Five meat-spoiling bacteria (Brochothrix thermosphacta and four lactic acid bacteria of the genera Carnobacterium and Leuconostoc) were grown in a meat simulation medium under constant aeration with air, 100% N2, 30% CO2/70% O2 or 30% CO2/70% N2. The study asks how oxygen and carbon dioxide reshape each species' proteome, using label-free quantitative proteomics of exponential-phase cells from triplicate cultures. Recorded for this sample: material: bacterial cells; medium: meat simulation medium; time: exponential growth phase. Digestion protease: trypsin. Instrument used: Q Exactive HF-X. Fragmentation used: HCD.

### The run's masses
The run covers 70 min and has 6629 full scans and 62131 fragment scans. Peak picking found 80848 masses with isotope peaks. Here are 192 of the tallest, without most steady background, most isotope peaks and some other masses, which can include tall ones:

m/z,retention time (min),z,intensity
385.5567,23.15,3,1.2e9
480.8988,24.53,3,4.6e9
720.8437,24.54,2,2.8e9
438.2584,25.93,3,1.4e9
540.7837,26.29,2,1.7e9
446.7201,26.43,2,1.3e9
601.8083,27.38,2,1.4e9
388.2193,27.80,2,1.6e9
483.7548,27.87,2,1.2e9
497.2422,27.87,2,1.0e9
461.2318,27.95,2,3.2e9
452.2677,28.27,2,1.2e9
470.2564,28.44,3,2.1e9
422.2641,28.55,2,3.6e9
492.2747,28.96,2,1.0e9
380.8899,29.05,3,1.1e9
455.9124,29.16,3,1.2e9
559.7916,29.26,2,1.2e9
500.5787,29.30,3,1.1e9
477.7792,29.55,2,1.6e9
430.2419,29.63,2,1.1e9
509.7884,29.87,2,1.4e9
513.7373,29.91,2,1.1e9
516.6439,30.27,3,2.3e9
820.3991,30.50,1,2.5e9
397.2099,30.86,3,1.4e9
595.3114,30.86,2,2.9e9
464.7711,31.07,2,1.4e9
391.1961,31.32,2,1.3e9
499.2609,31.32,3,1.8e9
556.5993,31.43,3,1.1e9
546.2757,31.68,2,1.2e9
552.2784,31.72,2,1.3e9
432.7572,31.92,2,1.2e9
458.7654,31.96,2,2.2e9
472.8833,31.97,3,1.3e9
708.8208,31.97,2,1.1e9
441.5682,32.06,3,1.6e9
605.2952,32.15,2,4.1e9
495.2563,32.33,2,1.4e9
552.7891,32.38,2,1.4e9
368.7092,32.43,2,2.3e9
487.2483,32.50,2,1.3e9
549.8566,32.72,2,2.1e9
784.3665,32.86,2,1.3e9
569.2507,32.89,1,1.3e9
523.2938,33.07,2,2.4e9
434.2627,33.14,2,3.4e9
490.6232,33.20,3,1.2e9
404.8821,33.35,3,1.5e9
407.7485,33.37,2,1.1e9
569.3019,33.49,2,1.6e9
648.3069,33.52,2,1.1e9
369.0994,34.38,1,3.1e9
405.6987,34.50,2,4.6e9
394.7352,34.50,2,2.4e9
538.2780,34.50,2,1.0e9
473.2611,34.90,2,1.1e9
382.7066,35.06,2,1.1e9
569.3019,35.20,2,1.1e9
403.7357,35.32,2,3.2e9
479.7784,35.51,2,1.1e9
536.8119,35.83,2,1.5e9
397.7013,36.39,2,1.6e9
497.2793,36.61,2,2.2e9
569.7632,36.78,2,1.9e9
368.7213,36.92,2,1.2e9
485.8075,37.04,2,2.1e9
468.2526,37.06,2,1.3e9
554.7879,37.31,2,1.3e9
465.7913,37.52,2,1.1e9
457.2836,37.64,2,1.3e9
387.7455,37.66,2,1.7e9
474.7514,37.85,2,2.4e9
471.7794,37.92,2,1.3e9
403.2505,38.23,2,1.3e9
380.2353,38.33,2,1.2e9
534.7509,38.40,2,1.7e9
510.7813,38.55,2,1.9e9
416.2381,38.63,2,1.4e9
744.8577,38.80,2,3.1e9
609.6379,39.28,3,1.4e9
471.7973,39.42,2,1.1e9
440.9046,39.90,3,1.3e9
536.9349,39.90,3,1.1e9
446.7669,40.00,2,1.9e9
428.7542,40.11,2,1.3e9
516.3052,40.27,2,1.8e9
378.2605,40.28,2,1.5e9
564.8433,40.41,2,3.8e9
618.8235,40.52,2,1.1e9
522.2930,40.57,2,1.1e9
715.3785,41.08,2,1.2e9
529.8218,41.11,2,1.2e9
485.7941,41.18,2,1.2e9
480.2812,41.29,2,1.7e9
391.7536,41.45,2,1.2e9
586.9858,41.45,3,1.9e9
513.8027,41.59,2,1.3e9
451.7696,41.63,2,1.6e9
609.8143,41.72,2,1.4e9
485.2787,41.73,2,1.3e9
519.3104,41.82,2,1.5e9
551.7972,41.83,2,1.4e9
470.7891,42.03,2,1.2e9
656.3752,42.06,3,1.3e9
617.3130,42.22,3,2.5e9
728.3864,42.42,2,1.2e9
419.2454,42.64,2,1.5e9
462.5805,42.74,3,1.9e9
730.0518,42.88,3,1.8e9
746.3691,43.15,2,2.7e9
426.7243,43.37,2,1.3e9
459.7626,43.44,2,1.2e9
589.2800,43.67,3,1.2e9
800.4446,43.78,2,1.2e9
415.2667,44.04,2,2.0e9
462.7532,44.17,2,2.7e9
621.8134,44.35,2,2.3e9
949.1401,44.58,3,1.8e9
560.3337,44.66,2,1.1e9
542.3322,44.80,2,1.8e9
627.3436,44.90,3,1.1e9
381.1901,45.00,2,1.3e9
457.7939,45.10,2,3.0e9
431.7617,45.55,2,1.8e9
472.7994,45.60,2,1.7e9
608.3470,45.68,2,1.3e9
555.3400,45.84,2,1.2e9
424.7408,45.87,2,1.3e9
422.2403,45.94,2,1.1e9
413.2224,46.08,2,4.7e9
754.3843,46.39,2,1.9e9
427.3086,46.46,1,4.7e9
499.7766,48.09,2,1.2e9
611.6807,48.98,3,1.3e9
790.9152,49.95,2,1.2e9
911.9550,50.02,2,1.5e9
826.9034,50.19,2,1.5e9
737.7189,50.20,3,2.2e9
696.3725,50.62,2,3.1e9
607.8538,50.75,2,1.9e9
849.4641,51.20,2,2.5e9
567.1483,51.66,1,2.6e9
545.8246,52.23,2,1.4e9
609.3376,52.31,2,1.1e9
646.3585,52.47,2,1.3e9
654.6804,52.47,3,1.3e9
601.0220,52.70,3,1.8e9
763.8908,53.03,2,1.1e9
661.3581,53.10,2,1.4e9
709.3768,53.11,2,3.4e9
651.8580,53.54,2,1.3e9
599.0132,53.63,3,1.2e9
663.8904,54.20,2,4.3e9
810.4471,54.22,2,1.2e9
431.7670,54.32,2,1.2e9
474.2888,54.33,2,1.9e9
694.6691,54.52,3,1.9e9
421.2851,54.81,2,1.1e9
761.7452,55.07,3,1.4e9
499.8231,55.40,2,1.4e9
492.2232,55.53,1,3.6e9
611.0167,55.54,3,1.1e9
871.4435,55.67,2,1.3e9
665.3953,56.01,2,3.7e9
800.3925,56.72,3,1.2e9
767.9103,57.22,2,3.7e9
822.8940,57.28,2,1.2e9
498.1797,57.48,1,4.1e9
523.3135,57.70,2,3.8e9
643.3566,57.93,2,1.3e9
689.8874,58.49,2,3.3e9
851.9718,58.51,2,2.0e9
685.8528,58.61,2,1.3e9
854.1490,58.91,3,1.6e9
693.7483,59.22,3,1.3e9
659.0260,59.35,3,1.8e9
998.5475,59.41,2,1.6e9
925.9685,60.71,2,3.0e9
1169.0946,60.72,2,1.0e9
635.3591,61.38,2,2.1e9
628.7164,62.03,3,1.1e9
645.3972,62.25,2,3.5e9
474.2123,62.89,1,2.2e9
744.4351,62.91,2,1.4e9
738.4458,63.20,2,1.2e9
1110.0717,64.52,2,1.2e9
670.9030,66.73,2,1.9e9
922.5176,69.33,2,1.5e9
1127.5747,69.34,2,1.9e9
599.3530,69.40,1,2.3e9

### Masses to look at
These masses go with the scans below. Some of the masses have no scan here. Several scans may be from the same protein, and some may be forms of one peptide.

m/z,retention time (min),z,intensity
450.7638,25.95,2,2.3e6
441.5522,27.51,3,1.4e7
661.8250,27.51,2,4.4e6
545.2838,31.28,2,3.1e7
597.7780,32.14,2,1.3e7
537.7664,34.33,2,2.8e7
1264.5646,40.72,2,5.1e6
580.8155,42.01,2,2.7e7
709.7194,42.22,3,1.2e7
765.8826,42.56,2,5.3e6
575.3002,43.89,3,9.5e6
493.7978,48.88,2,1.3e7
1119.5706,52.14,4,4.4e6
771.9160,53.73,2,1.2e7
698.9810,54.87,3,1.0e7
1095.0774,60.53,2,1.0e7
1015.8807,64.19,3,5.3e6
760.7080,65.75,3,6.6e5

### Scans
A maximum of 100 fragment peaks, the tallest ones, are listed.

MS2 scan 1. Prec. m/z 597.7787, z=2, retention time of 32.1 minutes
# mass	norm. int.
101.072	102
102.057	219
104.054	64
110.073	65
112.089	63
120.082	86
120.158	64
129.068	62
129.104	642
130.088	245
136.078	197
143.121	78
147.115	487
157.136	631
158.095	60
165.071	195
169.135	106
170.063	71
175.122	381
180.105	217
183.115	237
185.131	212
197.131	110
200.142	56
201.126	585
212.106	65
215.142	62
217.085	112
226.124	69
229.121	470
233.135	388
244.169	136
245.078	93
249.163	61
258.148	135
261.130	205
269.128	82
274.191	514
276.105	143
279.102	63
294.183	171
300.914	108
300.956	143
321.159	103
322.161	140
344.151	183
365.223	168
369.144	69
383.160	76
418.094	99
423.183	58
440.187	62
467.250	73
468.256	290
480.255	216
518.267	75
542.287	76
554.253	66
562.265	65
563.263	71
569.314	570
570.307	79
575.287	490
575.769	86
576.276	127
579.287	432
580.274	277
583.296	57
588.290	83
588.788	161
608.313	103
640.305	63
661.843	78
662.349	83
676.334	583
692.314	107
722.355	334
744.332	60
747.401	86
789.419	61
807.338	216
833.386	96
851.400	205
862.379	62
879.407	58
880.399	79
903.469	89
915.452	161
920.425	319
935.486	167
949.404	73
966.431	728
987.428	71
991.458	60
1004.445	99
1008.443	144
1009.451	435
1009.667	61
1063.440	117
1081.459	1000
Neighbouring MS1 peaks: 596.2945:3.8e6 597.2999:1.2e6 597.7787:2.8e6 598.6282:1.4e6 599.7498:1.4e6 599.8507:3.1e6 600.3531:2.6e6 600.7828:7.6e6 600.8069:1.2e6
Assigned peaks: 147.115: y1 +K; 294.183: y2 +F; 365.223: y3 +A; 480.255: y4 +D; 608.313: y5 +Q; 722.355: y6 +N; 851.400: y7 +E; 966.431: y8 +D; 1081.459: y9 +D; 229.121: b2 +ID; 344.151: b3 +D; 129.104: y1-H2O; 130.088: y1-NH3; 833.386: y7-H2O; 949.404: y8-NH3; 1063.440: y9-H2O; 201.126: a2; 101.072: Imm-Q; 102.057: Imm-E; 120.082: Imm-F
Best match: IDDENQDAFK - very high

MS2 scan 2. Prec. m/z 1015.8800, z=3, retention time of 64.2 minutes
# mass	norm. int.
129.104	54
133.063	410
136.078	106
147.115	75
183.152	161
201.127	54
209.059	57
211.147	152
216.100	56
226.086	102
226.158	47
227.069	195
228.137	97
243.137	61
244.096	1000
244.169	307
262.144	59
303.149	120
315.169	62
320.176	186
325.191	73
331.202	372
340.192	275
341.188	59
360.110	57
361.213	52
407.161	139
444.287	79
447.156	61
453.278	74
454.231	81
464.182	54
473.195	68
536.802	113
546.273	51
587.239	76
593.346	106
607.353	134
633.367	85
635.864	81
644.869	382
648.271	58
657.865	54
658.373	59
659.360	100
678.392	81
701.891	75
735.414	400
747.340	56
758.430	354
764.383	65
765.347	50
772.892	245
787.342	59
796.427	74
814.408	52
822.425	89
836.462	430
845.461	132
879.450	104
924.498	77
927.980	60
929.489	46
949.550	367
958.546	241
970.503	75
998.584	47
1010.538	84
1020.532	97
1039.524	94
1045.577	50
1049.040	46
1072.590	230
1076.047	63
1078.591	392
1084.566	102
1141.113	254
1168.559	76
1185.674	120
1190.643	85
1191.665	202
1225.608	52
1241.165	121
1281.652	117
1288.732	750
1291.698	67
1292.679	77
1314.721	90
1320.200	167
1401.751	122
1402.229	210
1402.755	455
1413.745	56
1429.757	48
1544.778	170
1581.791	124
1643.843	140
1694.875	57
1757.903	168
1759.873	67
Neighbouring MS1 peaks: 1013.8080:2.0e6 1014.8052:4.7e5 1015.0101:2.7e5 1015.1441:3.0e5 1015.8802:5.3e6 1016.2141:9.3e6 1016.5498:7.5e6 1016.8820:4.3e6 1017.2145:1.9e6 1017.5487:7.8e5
Assigned peaks: 147.115: y1 +K; 244.169: y2 +P; 331.202: y3 +S; 444.287: y4 +L; 607.353: y5 +Y; 678.392: y6 +A; 735.414: y7 +G; 836.462: y8 +T; 949.550: y9 +L; 1078.591: y10 +E; 1288.732: y12 +PL; 644.869: y12^2+; 701.891: y13^2+ +N; 320.176: b2 +YR; 546.273: b4 +PE; 659.360: b5 +L; 758.430: b6 +V; 845.461: b7 +S; 958.546: b8 +L; 1072.590: b9 +N; 536.802: b9^2+; 1185.674: b10 +L; 593.346: b10^2+; 1314.721: b11 +E; 657.865: b11^2+; 1429.757: b12 +D; 1544.778: b13 +D; 772.892: b13^2+; 1643.843: b14 +V; 822.425: b14^2+; 1757.903: b15 +N; 879.450: b15^2+; 927.980: b16^2+ +P; 1049.040: b18^2+ +LE; 129.104: y1-H2O; 226.158: y2-H2O; 635.864: y12-H2O^2+; 303.149: b2-NH3; 764.383: b13-NH3^2+; 1292.679: b23-H2O^2+; 1401.751: a12; 183.152: internal-PL-CO; 201.127: internal-SL; 211.147: internal-PL; 228.137: internal-LN; 243.137: internal-EL; 315.169: internal-SLN; 325.191: internal-NPL; 340.192: internal-PEL; 360.110: internal-EDD; 453.278: internal-PLEL; 473.195: internal-LEDD; 136.078: Imm-Y; 658.373: b11^2+ M+1
Best match: YRPELVSLNLEDDVNPLELTGAYLSPK - very high

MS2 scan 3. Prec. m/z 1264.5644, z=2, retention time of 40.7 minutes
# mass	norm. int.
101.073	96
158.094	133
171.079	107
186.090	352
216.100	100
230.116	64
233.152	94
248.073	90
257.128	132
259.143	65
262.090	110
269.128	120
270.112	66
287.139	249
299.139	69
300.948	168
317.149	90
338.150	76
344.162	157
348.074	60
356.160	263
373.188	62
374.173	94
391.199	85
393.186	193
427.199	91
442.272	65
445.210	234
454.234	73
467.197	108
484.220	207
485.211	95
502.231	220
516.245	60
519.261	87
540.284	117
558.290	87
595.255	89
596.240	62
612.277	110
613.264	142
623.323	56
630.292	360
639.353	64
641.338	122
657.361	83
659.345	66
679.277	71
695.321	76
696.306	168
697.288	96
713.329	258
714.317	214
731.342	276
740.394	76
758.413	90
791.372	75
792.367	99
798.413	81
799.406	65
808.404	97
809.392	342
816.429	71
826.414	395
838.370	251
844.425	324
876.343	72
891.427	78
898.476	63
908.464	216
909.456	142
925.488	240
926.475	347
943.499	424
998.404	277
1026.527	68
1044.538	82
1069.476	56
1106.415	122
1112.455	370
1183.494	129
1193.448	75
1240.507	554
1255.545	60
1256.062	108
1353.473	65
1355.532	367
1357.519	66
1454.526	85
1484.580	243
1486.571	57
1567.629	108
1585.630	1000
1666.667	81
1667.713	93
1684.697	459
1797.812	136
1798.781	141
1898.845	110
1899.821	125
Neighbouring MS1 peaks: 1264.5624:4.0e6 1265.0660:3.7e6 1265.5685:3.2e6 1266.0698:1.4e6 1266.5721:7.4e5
Assigned peaks: 233.152: y2 +TI; 393.186: y3 +C(cam); 838.370: y7; 998.404: y8 +C(cam); 1112.455: y9 +N; 1183.494: y10 +A; 1240.507: y11 +G; 1355.532: y12 +D; 1484.580: y13 +E; 1585.630: y14 +T; 1684.697: y15 +V; 1898.845: y17 +TL; 186.090: b2 +NA; 287.139: b3 +T; 374.173: b4 +S; 502.231: b5 +Q; 630.292: b6 +Q; 731.342: b7 +T; 844.425: b8 +L; 943.499: b9 +V; 1044.538: b10 +T; 1567.629: y14-H2O; 1069.476: y19-NH3^2+; 269.128: b3-H2O; 270.112: b3-NH3; 356.160: b4-H2O; 484.220: b5-H2O; 485.211: b5-NH3; 612.277: b6-H2O; 613.264: b6-NH3; 713.329: b7-H2O; 714.317: b7-NH3; 826.414: b8-H2O; 925.488: b9-H2O; 926.475: b9-NH3; 1026.527: b10-H2O; 158.094: a2; 259.143: a3; 816.429: a8; 1255.545: prec-H2O^2+; 1256.062: prec-NH3^2+; 216.100: internal-SQ; 230.116: internal-QT; 248.073: internal-SC(cam); 257.128: internal-QQ; 262.090: internal-C(cam)T; 299.139: internal-TSQ-H2O; 317.149: internal-TSQ; 344.162: internal-SQQ; 442.272: internal-QTLV; 445.210: internal-TSQQ; 101.073: Imm-Q
Best match: NATSQQTLVTEDGANC(cam)KDDSC(cam)TI - very high

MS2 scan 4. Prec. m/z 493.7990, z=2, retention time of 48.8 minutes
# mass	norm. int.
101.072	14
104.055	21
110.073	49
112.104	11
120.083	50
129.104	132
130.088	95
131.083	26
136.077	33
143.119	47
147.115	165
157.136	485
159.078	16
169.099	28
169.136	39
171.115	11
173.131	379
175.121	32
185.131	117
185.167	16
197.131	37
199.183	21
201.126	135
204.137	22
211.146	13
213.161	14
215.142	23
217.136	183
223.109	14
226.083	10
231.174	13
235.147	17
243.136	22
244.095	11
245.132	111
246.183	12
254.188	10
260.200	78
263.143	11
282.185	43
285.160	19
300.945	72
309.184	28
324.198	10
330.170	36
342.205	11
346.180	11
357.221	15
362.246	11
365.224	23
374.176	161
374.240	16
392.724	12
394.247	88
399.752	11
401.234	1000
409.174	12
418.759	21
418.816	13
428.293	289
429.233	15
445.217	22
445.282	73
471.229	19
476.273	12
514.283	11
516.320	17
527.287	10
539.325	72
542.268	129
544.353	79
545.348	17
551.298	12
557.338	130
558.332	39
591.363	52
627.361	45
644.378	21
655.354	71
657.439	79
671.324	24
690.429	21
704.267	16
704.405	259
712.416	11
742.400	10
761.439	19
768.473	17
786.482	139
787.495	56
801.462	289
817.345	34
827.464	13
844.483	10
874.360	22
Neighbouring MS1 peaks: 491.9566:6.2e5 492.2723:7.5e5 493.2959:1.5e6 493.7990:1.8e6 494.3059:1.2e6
Assigned peaks: -
Best match: unassigned

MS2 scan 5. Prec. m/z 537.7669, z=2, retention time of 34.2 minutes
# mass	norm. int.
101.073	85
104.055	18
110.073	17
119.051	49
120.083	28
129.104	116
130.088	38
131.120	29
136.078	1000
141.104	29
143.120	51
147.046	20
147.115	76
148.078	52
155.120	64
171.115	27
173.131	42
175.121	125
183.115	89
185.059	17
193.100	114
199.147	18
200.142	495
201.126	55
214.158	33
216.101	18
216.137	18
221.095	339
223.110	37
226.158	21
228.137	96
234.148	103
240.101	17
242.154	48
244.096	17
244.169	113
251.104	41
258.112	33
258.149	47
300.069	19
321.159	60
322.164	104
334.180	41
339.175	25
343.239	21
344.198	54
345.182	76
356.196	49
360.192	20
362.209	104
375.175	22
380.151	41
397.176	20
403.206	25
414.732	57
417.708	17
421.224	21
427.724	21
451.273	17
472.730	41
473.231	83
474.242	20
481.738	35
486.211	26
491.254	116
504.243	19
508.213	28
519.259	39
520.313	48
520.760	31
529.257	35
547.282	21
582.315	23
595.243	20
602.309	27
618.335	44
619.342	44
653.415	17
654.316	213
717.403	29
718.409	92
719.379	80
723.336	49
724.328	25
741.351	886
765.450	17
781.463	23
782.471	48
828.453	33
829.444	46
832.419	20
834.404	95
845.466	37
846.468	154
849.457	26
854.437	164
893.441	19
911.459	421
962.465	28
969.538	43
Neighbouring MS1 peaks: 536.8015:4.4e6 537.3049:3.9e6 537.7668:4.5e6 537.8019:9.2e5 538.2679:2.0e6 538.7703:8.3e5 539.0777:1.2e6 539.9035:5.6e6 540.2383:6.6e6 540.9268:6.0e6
Assigned peaks: 147.115: y1 +K; 234.148: y2 +S; 362.209: y3 +Q; 491.254: y4 +E; 654.316: y5 +Y; 741.351: y6 +S; 854.437: y7 +I; 427.724: y7^2+; 911.459: y8 +G; 221.095: b2 +YG; 334.180: b3 +I; 129.104: y1-H2O; 130.088: y1-NH3; 216.137: y2-H2O; 344.198: y3-H2O; 345.182: y3-NH3; 723.336: y6-H2O; 724.328: y6-NH3; 893.441: y8-H2O; 403.206: b4-H2O; 193.100: a2; 529.257: prec-NH3^2+; 143.120: internal-GI-CO; 171.115: internal-GI; 173.131: internal-IS-CO; 183.115: internal-IS-H2O; 201.126: internal-IS; 216.101: internal-QS; 223.110: internal-SY-CO; 240.101: internal-EQ-H2O; 251.104: internal-SY; 258.112: internal-EQ; 258.149: internal-GIS; 380.151: internal-SYE; 508.213: internal-SYEQ; 101.073: Imm-Q; 136.078: Imm-Y
Best match: YGISYEQSK - very high
Probably mixed in: NIQVQM(ox)VPK (2+, m/z 536.80): 228.137: b2; 244.169: y2; 343.239: y3; 356.196: b3; 618.335: y5; 717.403: y6; 845.466: y7

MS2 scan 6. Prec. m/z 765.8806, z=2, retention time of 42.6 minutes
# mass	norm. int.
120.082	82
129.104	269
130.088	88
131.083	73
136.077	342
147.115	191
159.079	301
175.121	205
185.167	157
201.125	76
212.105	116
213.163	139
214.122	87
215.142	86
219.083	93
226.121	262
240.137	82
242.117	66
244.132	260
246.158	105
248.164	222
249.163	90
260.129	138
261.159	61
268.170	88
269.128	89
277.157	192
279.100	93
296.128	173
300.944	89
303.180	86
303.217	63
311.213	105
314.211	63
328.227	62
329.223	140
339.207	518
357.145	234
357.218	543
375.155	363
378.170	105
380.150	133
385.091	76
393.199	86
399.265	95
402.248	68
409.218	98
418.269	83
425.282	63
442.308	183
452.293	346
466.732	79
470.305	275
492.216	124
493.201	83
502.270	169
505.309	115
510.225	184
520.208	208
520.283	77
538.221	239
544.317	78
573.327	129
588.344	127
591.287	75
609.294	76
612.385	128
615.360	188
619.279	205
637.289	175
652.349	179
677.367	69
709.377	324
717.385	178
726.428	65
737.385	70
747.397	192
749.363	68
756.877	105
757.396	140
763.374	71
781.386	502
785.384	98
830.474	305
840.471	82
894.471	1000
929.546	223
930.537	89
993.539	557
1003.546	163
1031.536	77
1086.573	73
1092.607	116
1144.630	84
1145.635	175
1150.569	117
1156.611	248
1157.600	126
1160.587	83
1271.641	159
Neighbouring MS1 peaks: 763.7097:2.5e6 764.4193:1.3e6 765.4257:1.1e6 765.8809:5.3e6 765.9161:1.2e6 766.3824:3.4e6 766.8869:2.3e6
Assigned peaks: 147.115: y1 +K; 248.164: y2 +T; 418.269: y4 +GI; 505.309: y5 +S; 652.349: y6 +M(ox); 781.386: y7 +E; 894.471: y8 +I; 993.539: y9 +V; 1156.611: y10 +Y; 1271.641: y11 +D; 159.079: b2 +TG; 260.129: b3 +T; 375.155: b4 +D; 538.221: b5 +Y; 637.289: b6 +V; 129.104: y1-H2O; 130.088: y1-NH3; 588.344: y6-CH4SO; 717.385: y7-CH4SO; 763.374: y7-H2O; 830.474: y8-CH4SO; 929.546: y9-CH4SO; 1092.607: y10-CH4SO; 242.117: b3-H2O; 357.145: b4-H2O; 520.208: b5-H2O; 619.279: b6-H2O; 131.083: a2; 510.225: a5; 609.294: a6; 756.877: prec-H2O^2+; 378.170: internal-DYV; 380.150: internal-TDY; 136.077: Imm-Y
Best match: TGTDYVIEM(ox)SGITK - very high

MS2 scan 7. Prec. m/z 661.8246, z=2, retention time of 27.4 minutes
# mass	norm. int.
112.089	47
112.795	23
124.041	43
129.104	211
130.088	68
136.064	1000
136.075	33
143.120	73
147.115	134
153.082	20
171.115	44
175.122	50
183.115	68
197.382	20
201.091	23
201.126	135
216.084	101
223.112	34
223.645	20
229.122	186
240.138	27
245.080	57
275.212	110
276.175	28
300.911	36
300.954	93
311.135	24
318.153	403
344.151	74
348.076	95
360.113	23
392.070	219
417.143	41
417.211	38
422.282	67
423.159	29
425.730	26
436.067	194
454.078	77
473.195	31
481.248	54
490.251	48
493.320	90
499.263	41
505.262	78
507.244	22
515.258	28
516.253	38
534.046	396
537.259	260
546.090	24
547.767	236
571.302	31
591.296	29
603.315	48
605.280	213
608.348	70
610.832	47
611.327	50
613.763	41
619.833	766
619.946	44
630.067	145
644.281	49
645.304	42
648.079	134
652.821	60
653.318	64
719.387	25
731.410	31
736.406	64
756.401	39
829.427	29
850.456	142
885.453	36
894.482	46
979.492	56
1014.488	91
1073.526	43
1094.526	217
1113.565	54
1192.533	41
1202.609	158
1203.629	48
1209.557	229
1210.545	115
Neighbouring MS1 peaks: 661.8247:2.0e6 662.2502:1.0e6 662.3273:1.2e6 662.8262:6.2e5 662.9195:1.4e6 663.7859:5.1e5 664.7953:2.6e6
Compared with scan 1, the neutral mass is about 128.09 Da heavier. Recurring here: that scan's b2, b3 and y1. Shifted by that mass: scan 1's y2 to 422.282 (y3 here), y3 to 493.320 (y4 here), y4 to 608.348 (y5 here), y5 to 736.406 (y6 here), y6 to 850.456 (y7 here).
Assigned peaks: 147.115: y1 +K; 275.212: y2 +K; 422.282: y3 +F; 493.320: y4 +A; 608.348: y5 +D; 736.406: y6 +Q; 850.456: y7 +N; 425.730: y7^2+; 979.492: y8 +E; 490.251: y8^2+; 1094.526: y9 +D; 547.767: y9^2+; 1209.557: y10 +D; 605.280: y10^2+; 229.122: b2 +ID; 344.151: b3 +D; 473.195: b4 +E; 129.104: y1-H2O; 130.088: y1-NH3; 719.387: y6-NH3; 481.248: y8-H2O^2+; 1192.533: y10-NH3; 201.126: a2; 652.821: prec-H2O^2+; 653.318: prec-H2O^2+ M+1
Best match: IDDENQDAFKK - very high

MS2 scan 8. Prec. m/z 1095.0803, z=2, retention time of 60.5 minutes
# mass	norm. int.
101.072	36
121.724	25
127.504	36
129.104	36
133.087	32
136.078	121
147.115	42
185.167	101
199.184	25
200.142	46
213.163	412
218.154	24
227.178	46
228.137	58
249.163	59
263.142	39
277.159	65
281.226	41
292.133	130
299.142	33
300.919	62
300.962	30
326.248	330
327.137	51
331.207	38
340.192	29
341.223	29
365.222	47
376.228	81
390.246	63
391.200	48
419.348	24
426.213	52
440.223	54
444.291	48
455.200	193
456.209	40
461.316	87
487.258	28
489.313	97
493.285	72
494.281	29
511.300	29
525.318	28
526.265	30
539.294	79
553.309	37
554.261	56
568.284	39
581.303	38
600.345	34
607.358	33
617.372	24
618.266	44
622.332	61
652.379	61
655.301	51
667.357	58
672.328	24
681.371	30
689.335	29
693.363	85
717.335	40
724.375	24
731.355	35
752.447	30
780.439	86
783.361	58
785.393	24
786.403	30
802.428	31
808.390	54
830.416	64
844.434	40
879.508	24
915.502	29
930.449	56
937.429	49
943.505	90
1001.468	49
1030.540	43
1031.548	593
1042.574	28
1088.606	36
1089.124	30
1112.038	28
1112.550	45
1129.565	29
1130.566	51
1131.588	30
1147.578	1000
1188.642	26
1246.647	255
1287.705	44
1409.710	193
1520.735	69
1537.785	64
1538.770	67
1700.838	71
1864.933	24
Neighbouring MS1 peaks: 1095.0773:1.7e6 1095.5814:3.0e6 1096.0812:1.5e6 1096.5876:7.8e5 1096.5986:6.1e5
Assigned peaks: 147.115: y1 +K; 218.154: y2 +A; 365.222: y3 +F; 493.285: y4 +Q; 622.332: y5 +E; 693.363: y6 +A; 808.390: y7 +D; 937.429: y8 +E; 1147.578: y10 +PI; 1246.647: y11 +V; 1409.710: y12 +Y; 1537.785: y13 +Q; 1700.838: y14 +Y; 213.163: b2 +VL; 326.248: b3 +L; 489.313: b4 +Y; 652.379: b5 +Y; 780.439: b6 +Q; 943.505: b7 +Y; 1042.574: b8 +V; 129.104: y1-H2O; 200.142: y2-H2O; 1129.565: y10-H2O; 1520.735: y13-NH3; 185.167: a2; 461.316: a4; 752.447: a6; 199.184: internal-LL-CO; 227.178: internal-LL; 249.163: internal-LY-CO; 263.142: internal-YV; 277.159: internal-LY; 292.133: internal-YQ; 299.142: internal-YY-CO; 327.137: internal-YY; 340.192: internal-PIE; 390.246: internal-LLY; 391.200: internal-QYV; 440.223: internal-LYY; 455.200: internal-YYQ; 553.309: internal-LLYY; 568.284: internal-LYYQ; 618.266: internal-YYQY; 655.301: internal-PIEDAE; 101.072: Imm-Q; 136.078: Imm-Y
Best match: VLLYYQYVPIEDAEQFAK - very high

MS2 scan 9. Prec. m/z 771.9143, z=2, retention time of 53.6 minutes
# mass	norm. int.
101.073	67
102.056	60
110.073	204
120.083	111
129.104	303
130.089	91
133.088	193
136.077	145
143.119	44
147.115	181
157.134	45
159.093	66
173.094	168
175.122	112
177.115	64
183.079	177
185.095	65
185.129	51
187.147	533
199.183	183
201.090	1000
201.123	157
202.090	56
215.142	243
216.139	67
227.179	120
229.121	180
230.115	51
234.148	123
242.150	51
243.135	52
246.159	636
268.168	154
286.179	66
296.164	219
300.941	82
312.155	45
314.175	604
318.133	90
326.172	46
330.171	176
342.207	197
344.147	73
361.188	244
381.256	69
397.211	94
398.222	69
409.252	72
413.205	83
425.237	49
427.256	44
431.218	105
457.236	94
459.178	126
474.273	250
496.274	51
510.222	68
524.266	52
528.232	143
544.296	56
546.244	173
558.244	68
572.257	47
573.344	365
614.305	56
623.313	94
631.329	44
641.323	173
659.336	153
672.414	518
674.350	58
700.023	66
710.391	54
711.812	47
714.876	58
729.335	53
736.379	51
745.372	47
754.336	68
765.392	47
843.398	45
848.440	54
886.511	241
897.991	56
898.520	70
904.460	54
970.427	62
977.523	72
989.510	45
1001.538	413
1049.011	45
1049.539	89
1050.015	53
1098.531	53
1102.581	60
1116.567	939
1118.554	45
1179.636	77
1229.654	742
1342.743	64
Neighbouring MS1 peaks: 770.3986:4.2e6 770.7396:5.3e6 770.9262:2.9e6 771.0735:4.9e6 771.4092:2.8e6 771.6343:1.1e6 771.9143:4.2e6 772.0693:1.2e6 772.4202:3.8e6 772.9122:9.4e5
Assigned peaks: 175.122: y1 +R; 246.159: y2 +A; 361.188: y3 +D; 474.273: y4 +I; 573.344: y5 +V; 672.414: y6 +V; 886.511: y8 +DV; 1001.538: y9 +D; 1116.567: y10 +D; 1229.654: y11 +L; 1342.743: y12 +I; 201.090: b2 +EA; 314.175: b3 +I; 183.079: b2-H2O; 296.164: b3-H2O; 409.252: b4-H2O; 754.336: b7-H2O; 102.056: a1; 173.094: a2; 286.179: a3; 157.134: internal-AI-CO; 185.129: internal-AI; 199.183: internal-IL-CO; 227.179: internal-IL; 229.121: internal-LD; 342.207: internal-ILD; 344.147: internal-LDD; 457.236: internal-ILDD; 459.178: internal-LDDD
Best match: EAILDDDVVVIDAR - very high

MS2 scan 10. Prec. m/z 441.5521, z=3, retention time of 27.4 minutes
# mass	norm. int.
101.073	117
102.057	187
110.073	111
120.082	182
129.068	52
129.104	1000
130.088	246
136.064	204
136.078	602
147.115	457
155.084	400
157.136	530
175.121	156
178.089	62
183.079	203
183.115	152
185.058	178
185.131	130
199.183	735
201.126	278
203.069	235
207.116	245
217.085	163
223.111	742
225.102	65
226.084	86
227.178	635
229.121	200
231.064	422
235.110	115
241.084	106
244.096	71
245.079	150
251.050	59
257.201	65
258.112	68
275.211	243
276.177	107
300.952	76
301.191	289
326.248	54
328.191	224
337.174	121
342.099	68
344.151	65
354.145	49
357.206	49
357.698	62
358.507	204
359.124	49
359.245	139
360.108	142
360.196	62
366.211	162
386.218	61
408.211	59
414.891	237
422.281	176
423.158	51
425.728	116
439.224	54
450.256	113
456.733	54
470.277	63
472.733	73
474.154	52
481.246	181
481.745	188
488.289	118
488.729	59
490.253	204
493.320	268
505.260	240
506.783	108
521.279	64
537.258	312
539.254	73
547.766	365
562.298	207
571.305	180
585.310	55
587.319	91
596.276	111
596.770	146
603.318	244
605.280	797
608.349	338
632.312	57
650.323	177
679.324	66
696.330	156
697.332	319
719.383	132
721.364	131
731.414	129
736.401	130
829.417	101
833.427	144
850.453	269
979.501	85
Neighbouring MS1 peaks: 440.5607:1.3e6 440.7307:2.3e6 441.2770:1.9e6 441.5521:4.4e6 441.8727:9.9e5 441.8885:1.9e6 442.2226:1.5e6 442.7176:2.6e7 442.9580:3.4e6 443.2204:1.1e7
The same neutral mass as scan 7, in a different charge state and at about the same time. The peaks in common include scan 7's y4, y5, y7, y7^2+, y8, y8^2+, y9^2+ and y10^2+.
Assigned peaks: 147.115: y1 +K; 275.211: y2 +K; 422.281: y3 +F; 493.320: y4 +A; 608.349: y5 +D; 850.453: y7 +NQ; 425.728: y7^2+; 979.501: y8 +E; 490.253: y8^2+; 547.766: y9^2+ +D; 605.280: y10^2+ +D; 229.121: b2 +ID; 344.151: b3 +D; 129.104: y1-H2O; 130.088: y1-NH3; 257.201: y2-H2O; 719.383: y6-NH3; 360.196: y6-NH3^2+; 833.427: y7-NH3; 481.246: y8-H2O^2+; 539.254: y9-NH3^2+; 596.276: y10-H2O^2+; 596.770: y10-NH3^2+; 201.126: a2; 342.099: internal-DDE-H2O; 359.124: internal-DEN; 360.108: internal-DDE; 474.154: internal-DDEN; 101.073: Imm-Q; 102.057: Imm-E; 120.082: Imm-F; 481.745: y8-H2O^2+ M+1
Best match: IDDENQDAFKK - very high

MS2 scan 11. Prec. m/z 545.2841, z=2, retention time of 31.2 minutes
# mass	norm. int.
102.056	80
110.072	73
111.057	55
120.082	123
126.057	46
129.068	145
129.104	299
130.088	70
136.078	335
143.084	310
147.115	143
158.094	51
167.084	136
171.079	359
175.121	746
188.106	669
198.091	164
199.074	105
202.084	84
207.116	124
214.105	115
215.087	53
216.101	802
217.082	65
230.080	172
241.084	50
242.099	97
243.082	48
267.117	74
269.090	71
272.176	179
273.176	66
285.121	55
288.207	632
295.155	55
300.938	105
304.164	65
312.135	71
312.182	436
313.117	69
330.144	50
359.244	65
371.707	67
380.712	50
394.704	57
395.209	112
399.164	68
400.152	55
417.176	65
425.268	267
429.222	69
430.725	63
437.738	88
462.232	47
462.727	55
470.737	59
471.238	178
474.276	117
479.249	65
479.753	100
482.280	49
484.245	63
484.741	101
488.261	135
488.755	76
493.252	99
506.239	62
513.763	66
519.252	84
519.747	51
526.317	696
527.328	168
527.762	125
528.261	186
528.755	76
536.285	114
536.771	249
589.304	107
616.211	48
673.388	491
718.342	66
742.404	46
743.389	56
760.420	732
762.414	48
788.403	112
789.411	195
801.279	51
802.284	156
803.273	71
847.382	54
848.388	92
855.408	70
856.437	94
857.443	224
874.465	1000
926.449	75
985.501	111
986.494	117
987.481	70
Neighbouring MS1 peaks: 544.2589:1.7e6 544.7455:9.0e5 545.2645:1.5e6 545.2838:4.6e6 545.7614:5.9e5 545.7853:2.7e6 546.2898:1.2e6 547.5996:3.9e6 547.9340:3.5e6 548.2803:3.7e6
Assigned peaks: 175.121: y1 +R; 312.182: y2 +H; 425.268: y3 +I; 526.317: y4 +T; 673.388: y5 +F; 760.420: y6 +S; 380.712: y6^2+; 874.465: y7 +N; 437.738: y7^2+; 488.261: y8^2+ +T; 216.101: b2 +NT; 330.144: b3 +N; 417.176: b4 +S; 158.094: y1-NH3; 295.155: y2-NH3; 742.404: y6-H2O; 743.389: y6-NH3; 371.707: y6-H2O^2+; 857.443: y7-NH3; 429.222: y7-NH3^2+; 198.091: b2-H2O; 199.074: b2-NH3; 312.135: b3-H2O; 313.117: b3-NH3; 399.164: b4-H2O; 400.152: b4-NH3; 188.106: a2; 536.771: prec-NH3^2+; 202.084: internal-NS; 110.072: Imm-H; 120.082: Imm-F
Best match: NTNSFTIHR - very high

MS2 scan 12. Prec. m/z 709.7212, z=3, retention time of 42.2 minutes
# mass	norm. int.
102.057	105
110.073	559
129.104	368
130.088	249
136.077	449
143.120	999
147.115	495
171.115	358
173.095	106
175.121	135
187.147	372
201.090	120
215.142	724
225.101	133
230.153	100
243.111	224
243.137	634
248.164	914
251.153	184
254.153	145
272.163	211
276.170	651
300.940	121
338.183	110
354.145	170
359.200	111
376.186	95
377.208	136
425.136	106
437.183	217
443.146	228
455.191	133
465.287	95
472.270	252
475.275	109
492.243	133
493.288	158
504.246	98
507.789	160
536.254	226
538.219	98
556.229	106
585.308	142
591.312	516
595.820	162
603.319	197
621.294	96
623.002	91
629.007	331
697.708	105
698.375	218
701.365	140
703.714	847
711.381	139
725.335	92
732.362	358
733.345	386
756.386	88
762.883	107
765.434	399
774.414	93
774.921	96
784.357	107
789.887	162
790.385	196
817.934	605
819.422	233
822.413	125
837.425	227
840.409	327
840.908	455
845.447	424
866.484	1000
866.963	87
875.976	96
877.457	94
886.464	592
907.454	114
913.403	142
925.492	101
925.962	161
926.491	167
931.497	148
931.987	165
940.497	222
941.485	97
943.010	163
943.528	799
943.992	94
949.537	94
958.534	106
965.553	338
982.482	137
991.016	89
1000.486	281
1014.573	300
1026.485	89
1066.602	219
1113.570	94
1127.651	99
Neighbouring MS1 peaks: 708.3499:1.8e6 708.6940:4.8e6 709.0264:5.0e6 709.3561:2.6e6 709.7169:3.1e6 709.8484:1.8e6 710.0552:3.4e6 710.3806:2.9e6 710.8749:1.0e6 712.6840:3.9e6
Assigned peaks: 147.115: y1 +K; 248.164: y2 +T; 377.208: y3 +E; 591.312: y5 +VD; 943.528: y8 +PVR; 472.270: y8^2+; 1014.573: y9 +A; 507.789: y9^2+; 1127.651: y10 +L; 774.414: y13^2+ +QEY; 817.934: y14^2+ +S; 886.464: y15^2+ +H; 943.010: y16^2+ +I; 629.007: y16^3+; 243.137: b2 +EI; 493.288: b4 +IH; 837.425: b7 +SQE; 1000.486: b8 +Y; 1113.570: b9 +L; 875.976: b15^2+; 940.497: b16^2+ +E; 991.016: b17^2+ +T; 129.104: y1-H2O; 130.088: y1-NH3; 230.153: y2-H2O; 359.200: y3-H2O; 877.457: y15-H2O^2+; 475.275: b4-H2O; 982.482: b8-H2O; 866.963: b15-H2O^2+; 931.497: b16-H2O^2+; 931.987: b16-NH3^2+; 102.057: a1; 215.142: a2; 465.287: a4; 703.714: prec-H2O^3+; 225.101: internal-HS; 251.153: internal-IH; 110.073: Imm-H; 136.077: Imm-Y; 774.921: y13^2+ M+1
Best match: EIIHSQEYLAPVRVDETK - very high

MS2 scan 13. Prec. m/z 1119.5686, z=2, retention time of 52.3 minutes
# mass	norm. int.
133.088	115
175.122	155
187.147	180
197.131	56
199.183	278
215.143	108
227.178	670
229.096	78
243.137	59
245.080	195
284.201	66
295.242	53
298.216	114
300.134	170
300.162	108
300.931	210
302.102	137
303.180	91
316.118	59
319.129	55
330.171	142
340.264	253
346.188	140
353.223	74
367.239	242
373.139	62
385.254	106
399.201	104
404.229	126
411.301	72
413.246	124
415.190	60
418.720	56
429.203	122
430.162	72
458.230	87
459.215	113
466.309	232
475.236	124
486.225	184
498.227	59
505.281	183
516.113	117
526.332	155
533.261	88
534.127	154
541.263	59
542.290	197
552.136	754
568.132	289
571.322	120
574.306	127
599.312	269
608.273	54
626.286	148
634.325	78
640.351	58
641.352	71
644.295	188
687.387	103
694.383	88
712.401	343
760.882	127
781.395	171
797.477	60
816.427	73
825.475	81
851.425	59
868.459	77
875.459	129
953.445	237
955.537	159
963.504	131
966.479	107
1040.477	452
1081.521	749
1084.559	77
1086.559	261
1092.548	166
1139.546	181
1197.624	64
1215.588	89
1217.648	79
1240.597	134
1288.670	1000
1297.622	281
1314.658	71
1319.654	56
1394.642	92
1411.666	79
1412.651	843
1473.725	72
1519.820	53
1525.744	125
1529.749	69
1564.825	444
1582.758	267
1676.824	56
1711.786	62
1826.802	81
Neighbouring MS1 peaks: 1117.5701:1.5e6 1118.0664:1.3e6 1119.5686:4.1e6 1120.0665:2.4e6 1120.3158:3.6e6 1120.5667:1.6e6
Assigned peaks: 175.122: y1 +R; 303.180: y2 +Q; 404.229: y3 +T; 505.281: y4 +T; 634.325: y5 +E; 781.395: y6 +F; 953.445: y8 +GD; 1040.477: y9 +S; 1139.546: y10 +V; 1240.597: y11 +T; 1297.622: y12 +G; 1412.651: y13 +N(deam); 1525.744: y14 +I; 1582.758: y15 +G; 1711.786: y16 +E; 1826.802: y17 +D; 227.178: b2 +IL; 340.264: b3 +I; 411.301: b4 +A; 526.332: b5 +D; 712.401: b7 +EG; 825.475: b8 +I; 1394.642: y13-H2O; 694.383: b7-H2O; 199.183: a2; 298.216: internal-LIA; 300.162: internal-IAD; 302.102: internal-DEG; 316.118: internal-ADE; 373.139: internal-ADEG; 413.246: internal-LIAD; 415.190: internal-DEGI; 429.203: internal-IADE
Best match: ILIADEGIN(deam)GTVSGDFETTQR with an M+1 precursor - high

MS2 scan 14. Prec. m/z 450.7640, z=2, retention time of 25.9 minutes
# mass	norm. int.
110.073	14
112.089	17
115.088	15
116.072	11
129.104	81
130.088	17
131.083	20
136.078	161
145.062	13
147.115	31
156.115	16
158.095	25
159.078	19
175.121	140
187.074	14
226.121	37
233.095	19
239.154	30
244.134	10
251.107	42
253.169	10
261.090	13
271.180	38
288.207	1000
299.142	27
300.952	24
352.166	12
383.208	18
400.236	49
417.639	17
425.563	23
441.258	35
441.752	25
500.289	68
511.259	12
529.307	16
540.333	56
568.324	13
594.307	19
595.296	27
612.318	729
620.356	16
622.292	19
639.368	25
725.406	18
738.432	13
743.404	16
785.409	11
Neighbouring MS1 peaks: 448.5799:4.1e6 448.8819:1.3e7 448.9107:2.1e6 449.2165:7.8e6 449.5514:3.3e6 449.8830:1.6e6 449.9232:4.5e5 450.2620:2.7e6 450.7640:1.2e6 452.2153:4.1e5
Assigned peaks: 175.121: y1 +R; 288.207: y2 +I; 500.289: y4 +PD; 145.062: b2 +GS; 244.134: b3 +V; 400.236: b4 +R; 612.318: b6 +PD; 725.406: b7 +I; 158.095: y1-NH3; 271.180: y2-NH3; 639.368: y5-NH3; 738.432: y6-NH3; 226.121: b3-H2O; 383.208: b4-NH3; 594.307: b6-H2O; 595.296: b6-NH3; 441.258: prec-H2O^2+; 441.752: prec-NH3^2+; 112.089: Imm-R-NH3
Best match: GSVRPDIR with an M+1 precursor - very high

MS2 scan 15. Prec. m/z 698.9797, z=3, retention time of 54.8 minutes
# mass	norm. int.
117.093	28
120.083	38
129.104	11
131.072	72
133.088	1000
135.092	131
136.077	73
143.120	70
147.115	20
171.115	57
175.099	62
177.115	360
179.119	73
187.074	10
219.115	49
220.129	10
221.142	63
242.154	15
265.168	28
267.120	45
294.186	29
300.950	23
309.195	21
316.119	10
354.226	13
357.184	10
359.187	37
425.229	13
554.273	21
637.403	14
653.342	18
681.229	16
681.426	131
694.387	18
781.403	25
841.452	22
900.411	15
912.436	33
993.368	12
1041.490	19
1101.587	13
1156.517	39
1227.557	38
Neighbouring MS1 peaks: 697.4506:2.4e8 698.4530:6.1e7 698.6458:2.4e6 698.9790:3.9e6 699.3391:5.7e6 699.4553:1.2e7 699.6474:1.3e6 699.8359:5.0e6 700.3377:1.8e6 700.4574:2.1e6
Assigned peaks: 147.115: y1 +K; 294.186: y2 +F; 694.387: y6; 841.452: y7 +F; 1101.587: y9 +PY; 900.411: y15^2+; 993.368: b8; 129.104: y1-H2O; 267.120: a2; 120.083: Imm-F; 136.077: Imm-Y
Best match: YMDEMHADPYFAETVFK with an M+1 precursor - high

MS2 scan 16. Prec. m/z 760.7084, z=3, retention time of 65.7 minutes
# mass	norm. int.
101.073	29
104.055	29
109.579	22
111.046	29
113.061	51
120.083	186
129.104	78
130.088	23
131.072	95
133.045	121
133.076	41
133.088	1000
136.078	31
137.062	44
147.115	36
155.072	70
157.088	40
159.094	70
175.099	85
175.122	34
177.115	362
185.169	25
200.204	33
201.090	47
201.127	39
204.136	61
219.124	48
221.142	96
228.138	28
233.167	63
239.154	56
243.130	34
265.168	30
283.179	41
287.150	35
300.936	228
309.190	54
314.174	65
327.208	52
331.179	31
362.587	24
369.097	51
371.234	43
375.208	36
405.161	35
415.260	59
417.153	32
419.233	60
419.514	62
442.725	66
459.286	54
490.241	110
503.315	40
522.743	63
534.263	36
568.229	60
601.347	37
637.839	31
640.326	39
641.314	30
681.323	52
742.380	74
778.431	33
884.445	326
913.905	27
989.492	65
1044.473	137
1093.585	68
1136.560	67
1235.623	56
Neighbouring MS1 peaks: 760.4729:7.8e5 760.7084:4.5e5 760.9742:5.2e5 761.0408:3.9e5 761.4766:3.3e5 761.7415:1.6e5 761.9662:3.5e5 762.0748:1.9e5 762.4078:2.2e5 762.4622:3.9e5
Assigned peaks: 147.115: y1 +K; 204.136: y2 +G; 640.326: y5 +C(cam)YI; 884.445: y7 +PF; 442.725: y7^2+; 1044.473: y8 +C(cam); 522.743: y8^2+; 601.347: b5; 989.492: b8 +WSD; 1136.560: b9 +F; 1235.623: b10 +V; 129.104: y1-H2O; 130.088: y1-NH3; 568.229: internal-PFC(cam)Y; 104.055: Imm-M; 120.083: Imm-F; 133.045: Imm-C(cam); 136.078: Imm-Y; 159.094: Imm-W
Best match: MKIDIWSDFVC(cam)PFC(cam)YIGK with an M+1 precursor - high

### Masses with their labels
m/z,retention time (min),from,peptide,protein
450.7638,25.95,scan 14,GSVRPDIR with an M+1 precursor,trhO
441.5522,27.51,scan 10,IDDENQDAFKK,trhO
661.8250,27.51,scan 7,IDDENQDAFKK,trhO
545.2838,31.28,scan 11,NTNSFTIHR,DsbA family oxidoreductase (A0AAW9JT37)
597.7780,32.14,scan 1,IDDENQDAFK,trhO
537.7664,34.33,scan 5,YGISYEQSK,DsbA family oxidoreductase (A0AAW9JT37)
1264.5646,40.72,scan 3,NATSQQTLVTEDGANC(cam)KDDSC(cam)TI,DsbA family oxidoreductase (A0AAW9JT37)
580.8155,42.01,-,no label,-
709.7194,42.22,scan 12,EIIHSQEYLAPVRVDETK,DsbA family oxidoreductase (A0AAW9JT37)
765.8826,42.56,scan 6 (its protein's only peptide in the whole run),TGTDYVIEM(ox)SGITK,Heme ABC transporter ATP-binding protein (A0A2R8A253) (rests on one peptide)
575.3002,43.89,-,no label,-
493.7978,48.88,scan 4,no label,-
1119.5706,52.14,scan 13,ILIADEGIN(deam)GTVSGDFETTQR with an M+1 precursor,trhO
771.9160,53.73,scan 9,EAILDDDVVVIDAR,trhO
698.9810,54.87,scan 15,YMDEMHADPYFAETVFK with an M+1 precursor,trhO
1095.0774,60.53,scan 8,VLLYYQYVPIEDAEQFAK,trhO
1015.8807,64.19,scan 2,YRPELVSLNLEDDVNPLELTGAYLSPK,trhO
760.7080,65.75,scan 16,MKIDIWSDFVC(cam)PFC(cam)YIGK with an M+1 precursor,DsbA family oxidoreductase (A0AAW9JT37)

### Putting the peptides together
- Scans 1, 2, 7, 8, 9, 10, 13, 14 and 15: 8 peptides of tRNA uridine(34) hydroxylase (trhO, A0AAW9K540). These scans cover residues 7-24, 39-87, 92-118, 122-135 and 147-154 of its 321 residues.
- Scans 3, 5, 11, 12 and 16: 5 peptides of DsbA family oxidoreductase (RAK27_03725, A0AAW9JT37). These scans cover residues 1-18, 60-68, 92-100, 151-168 and 208-230 of its 230 residues.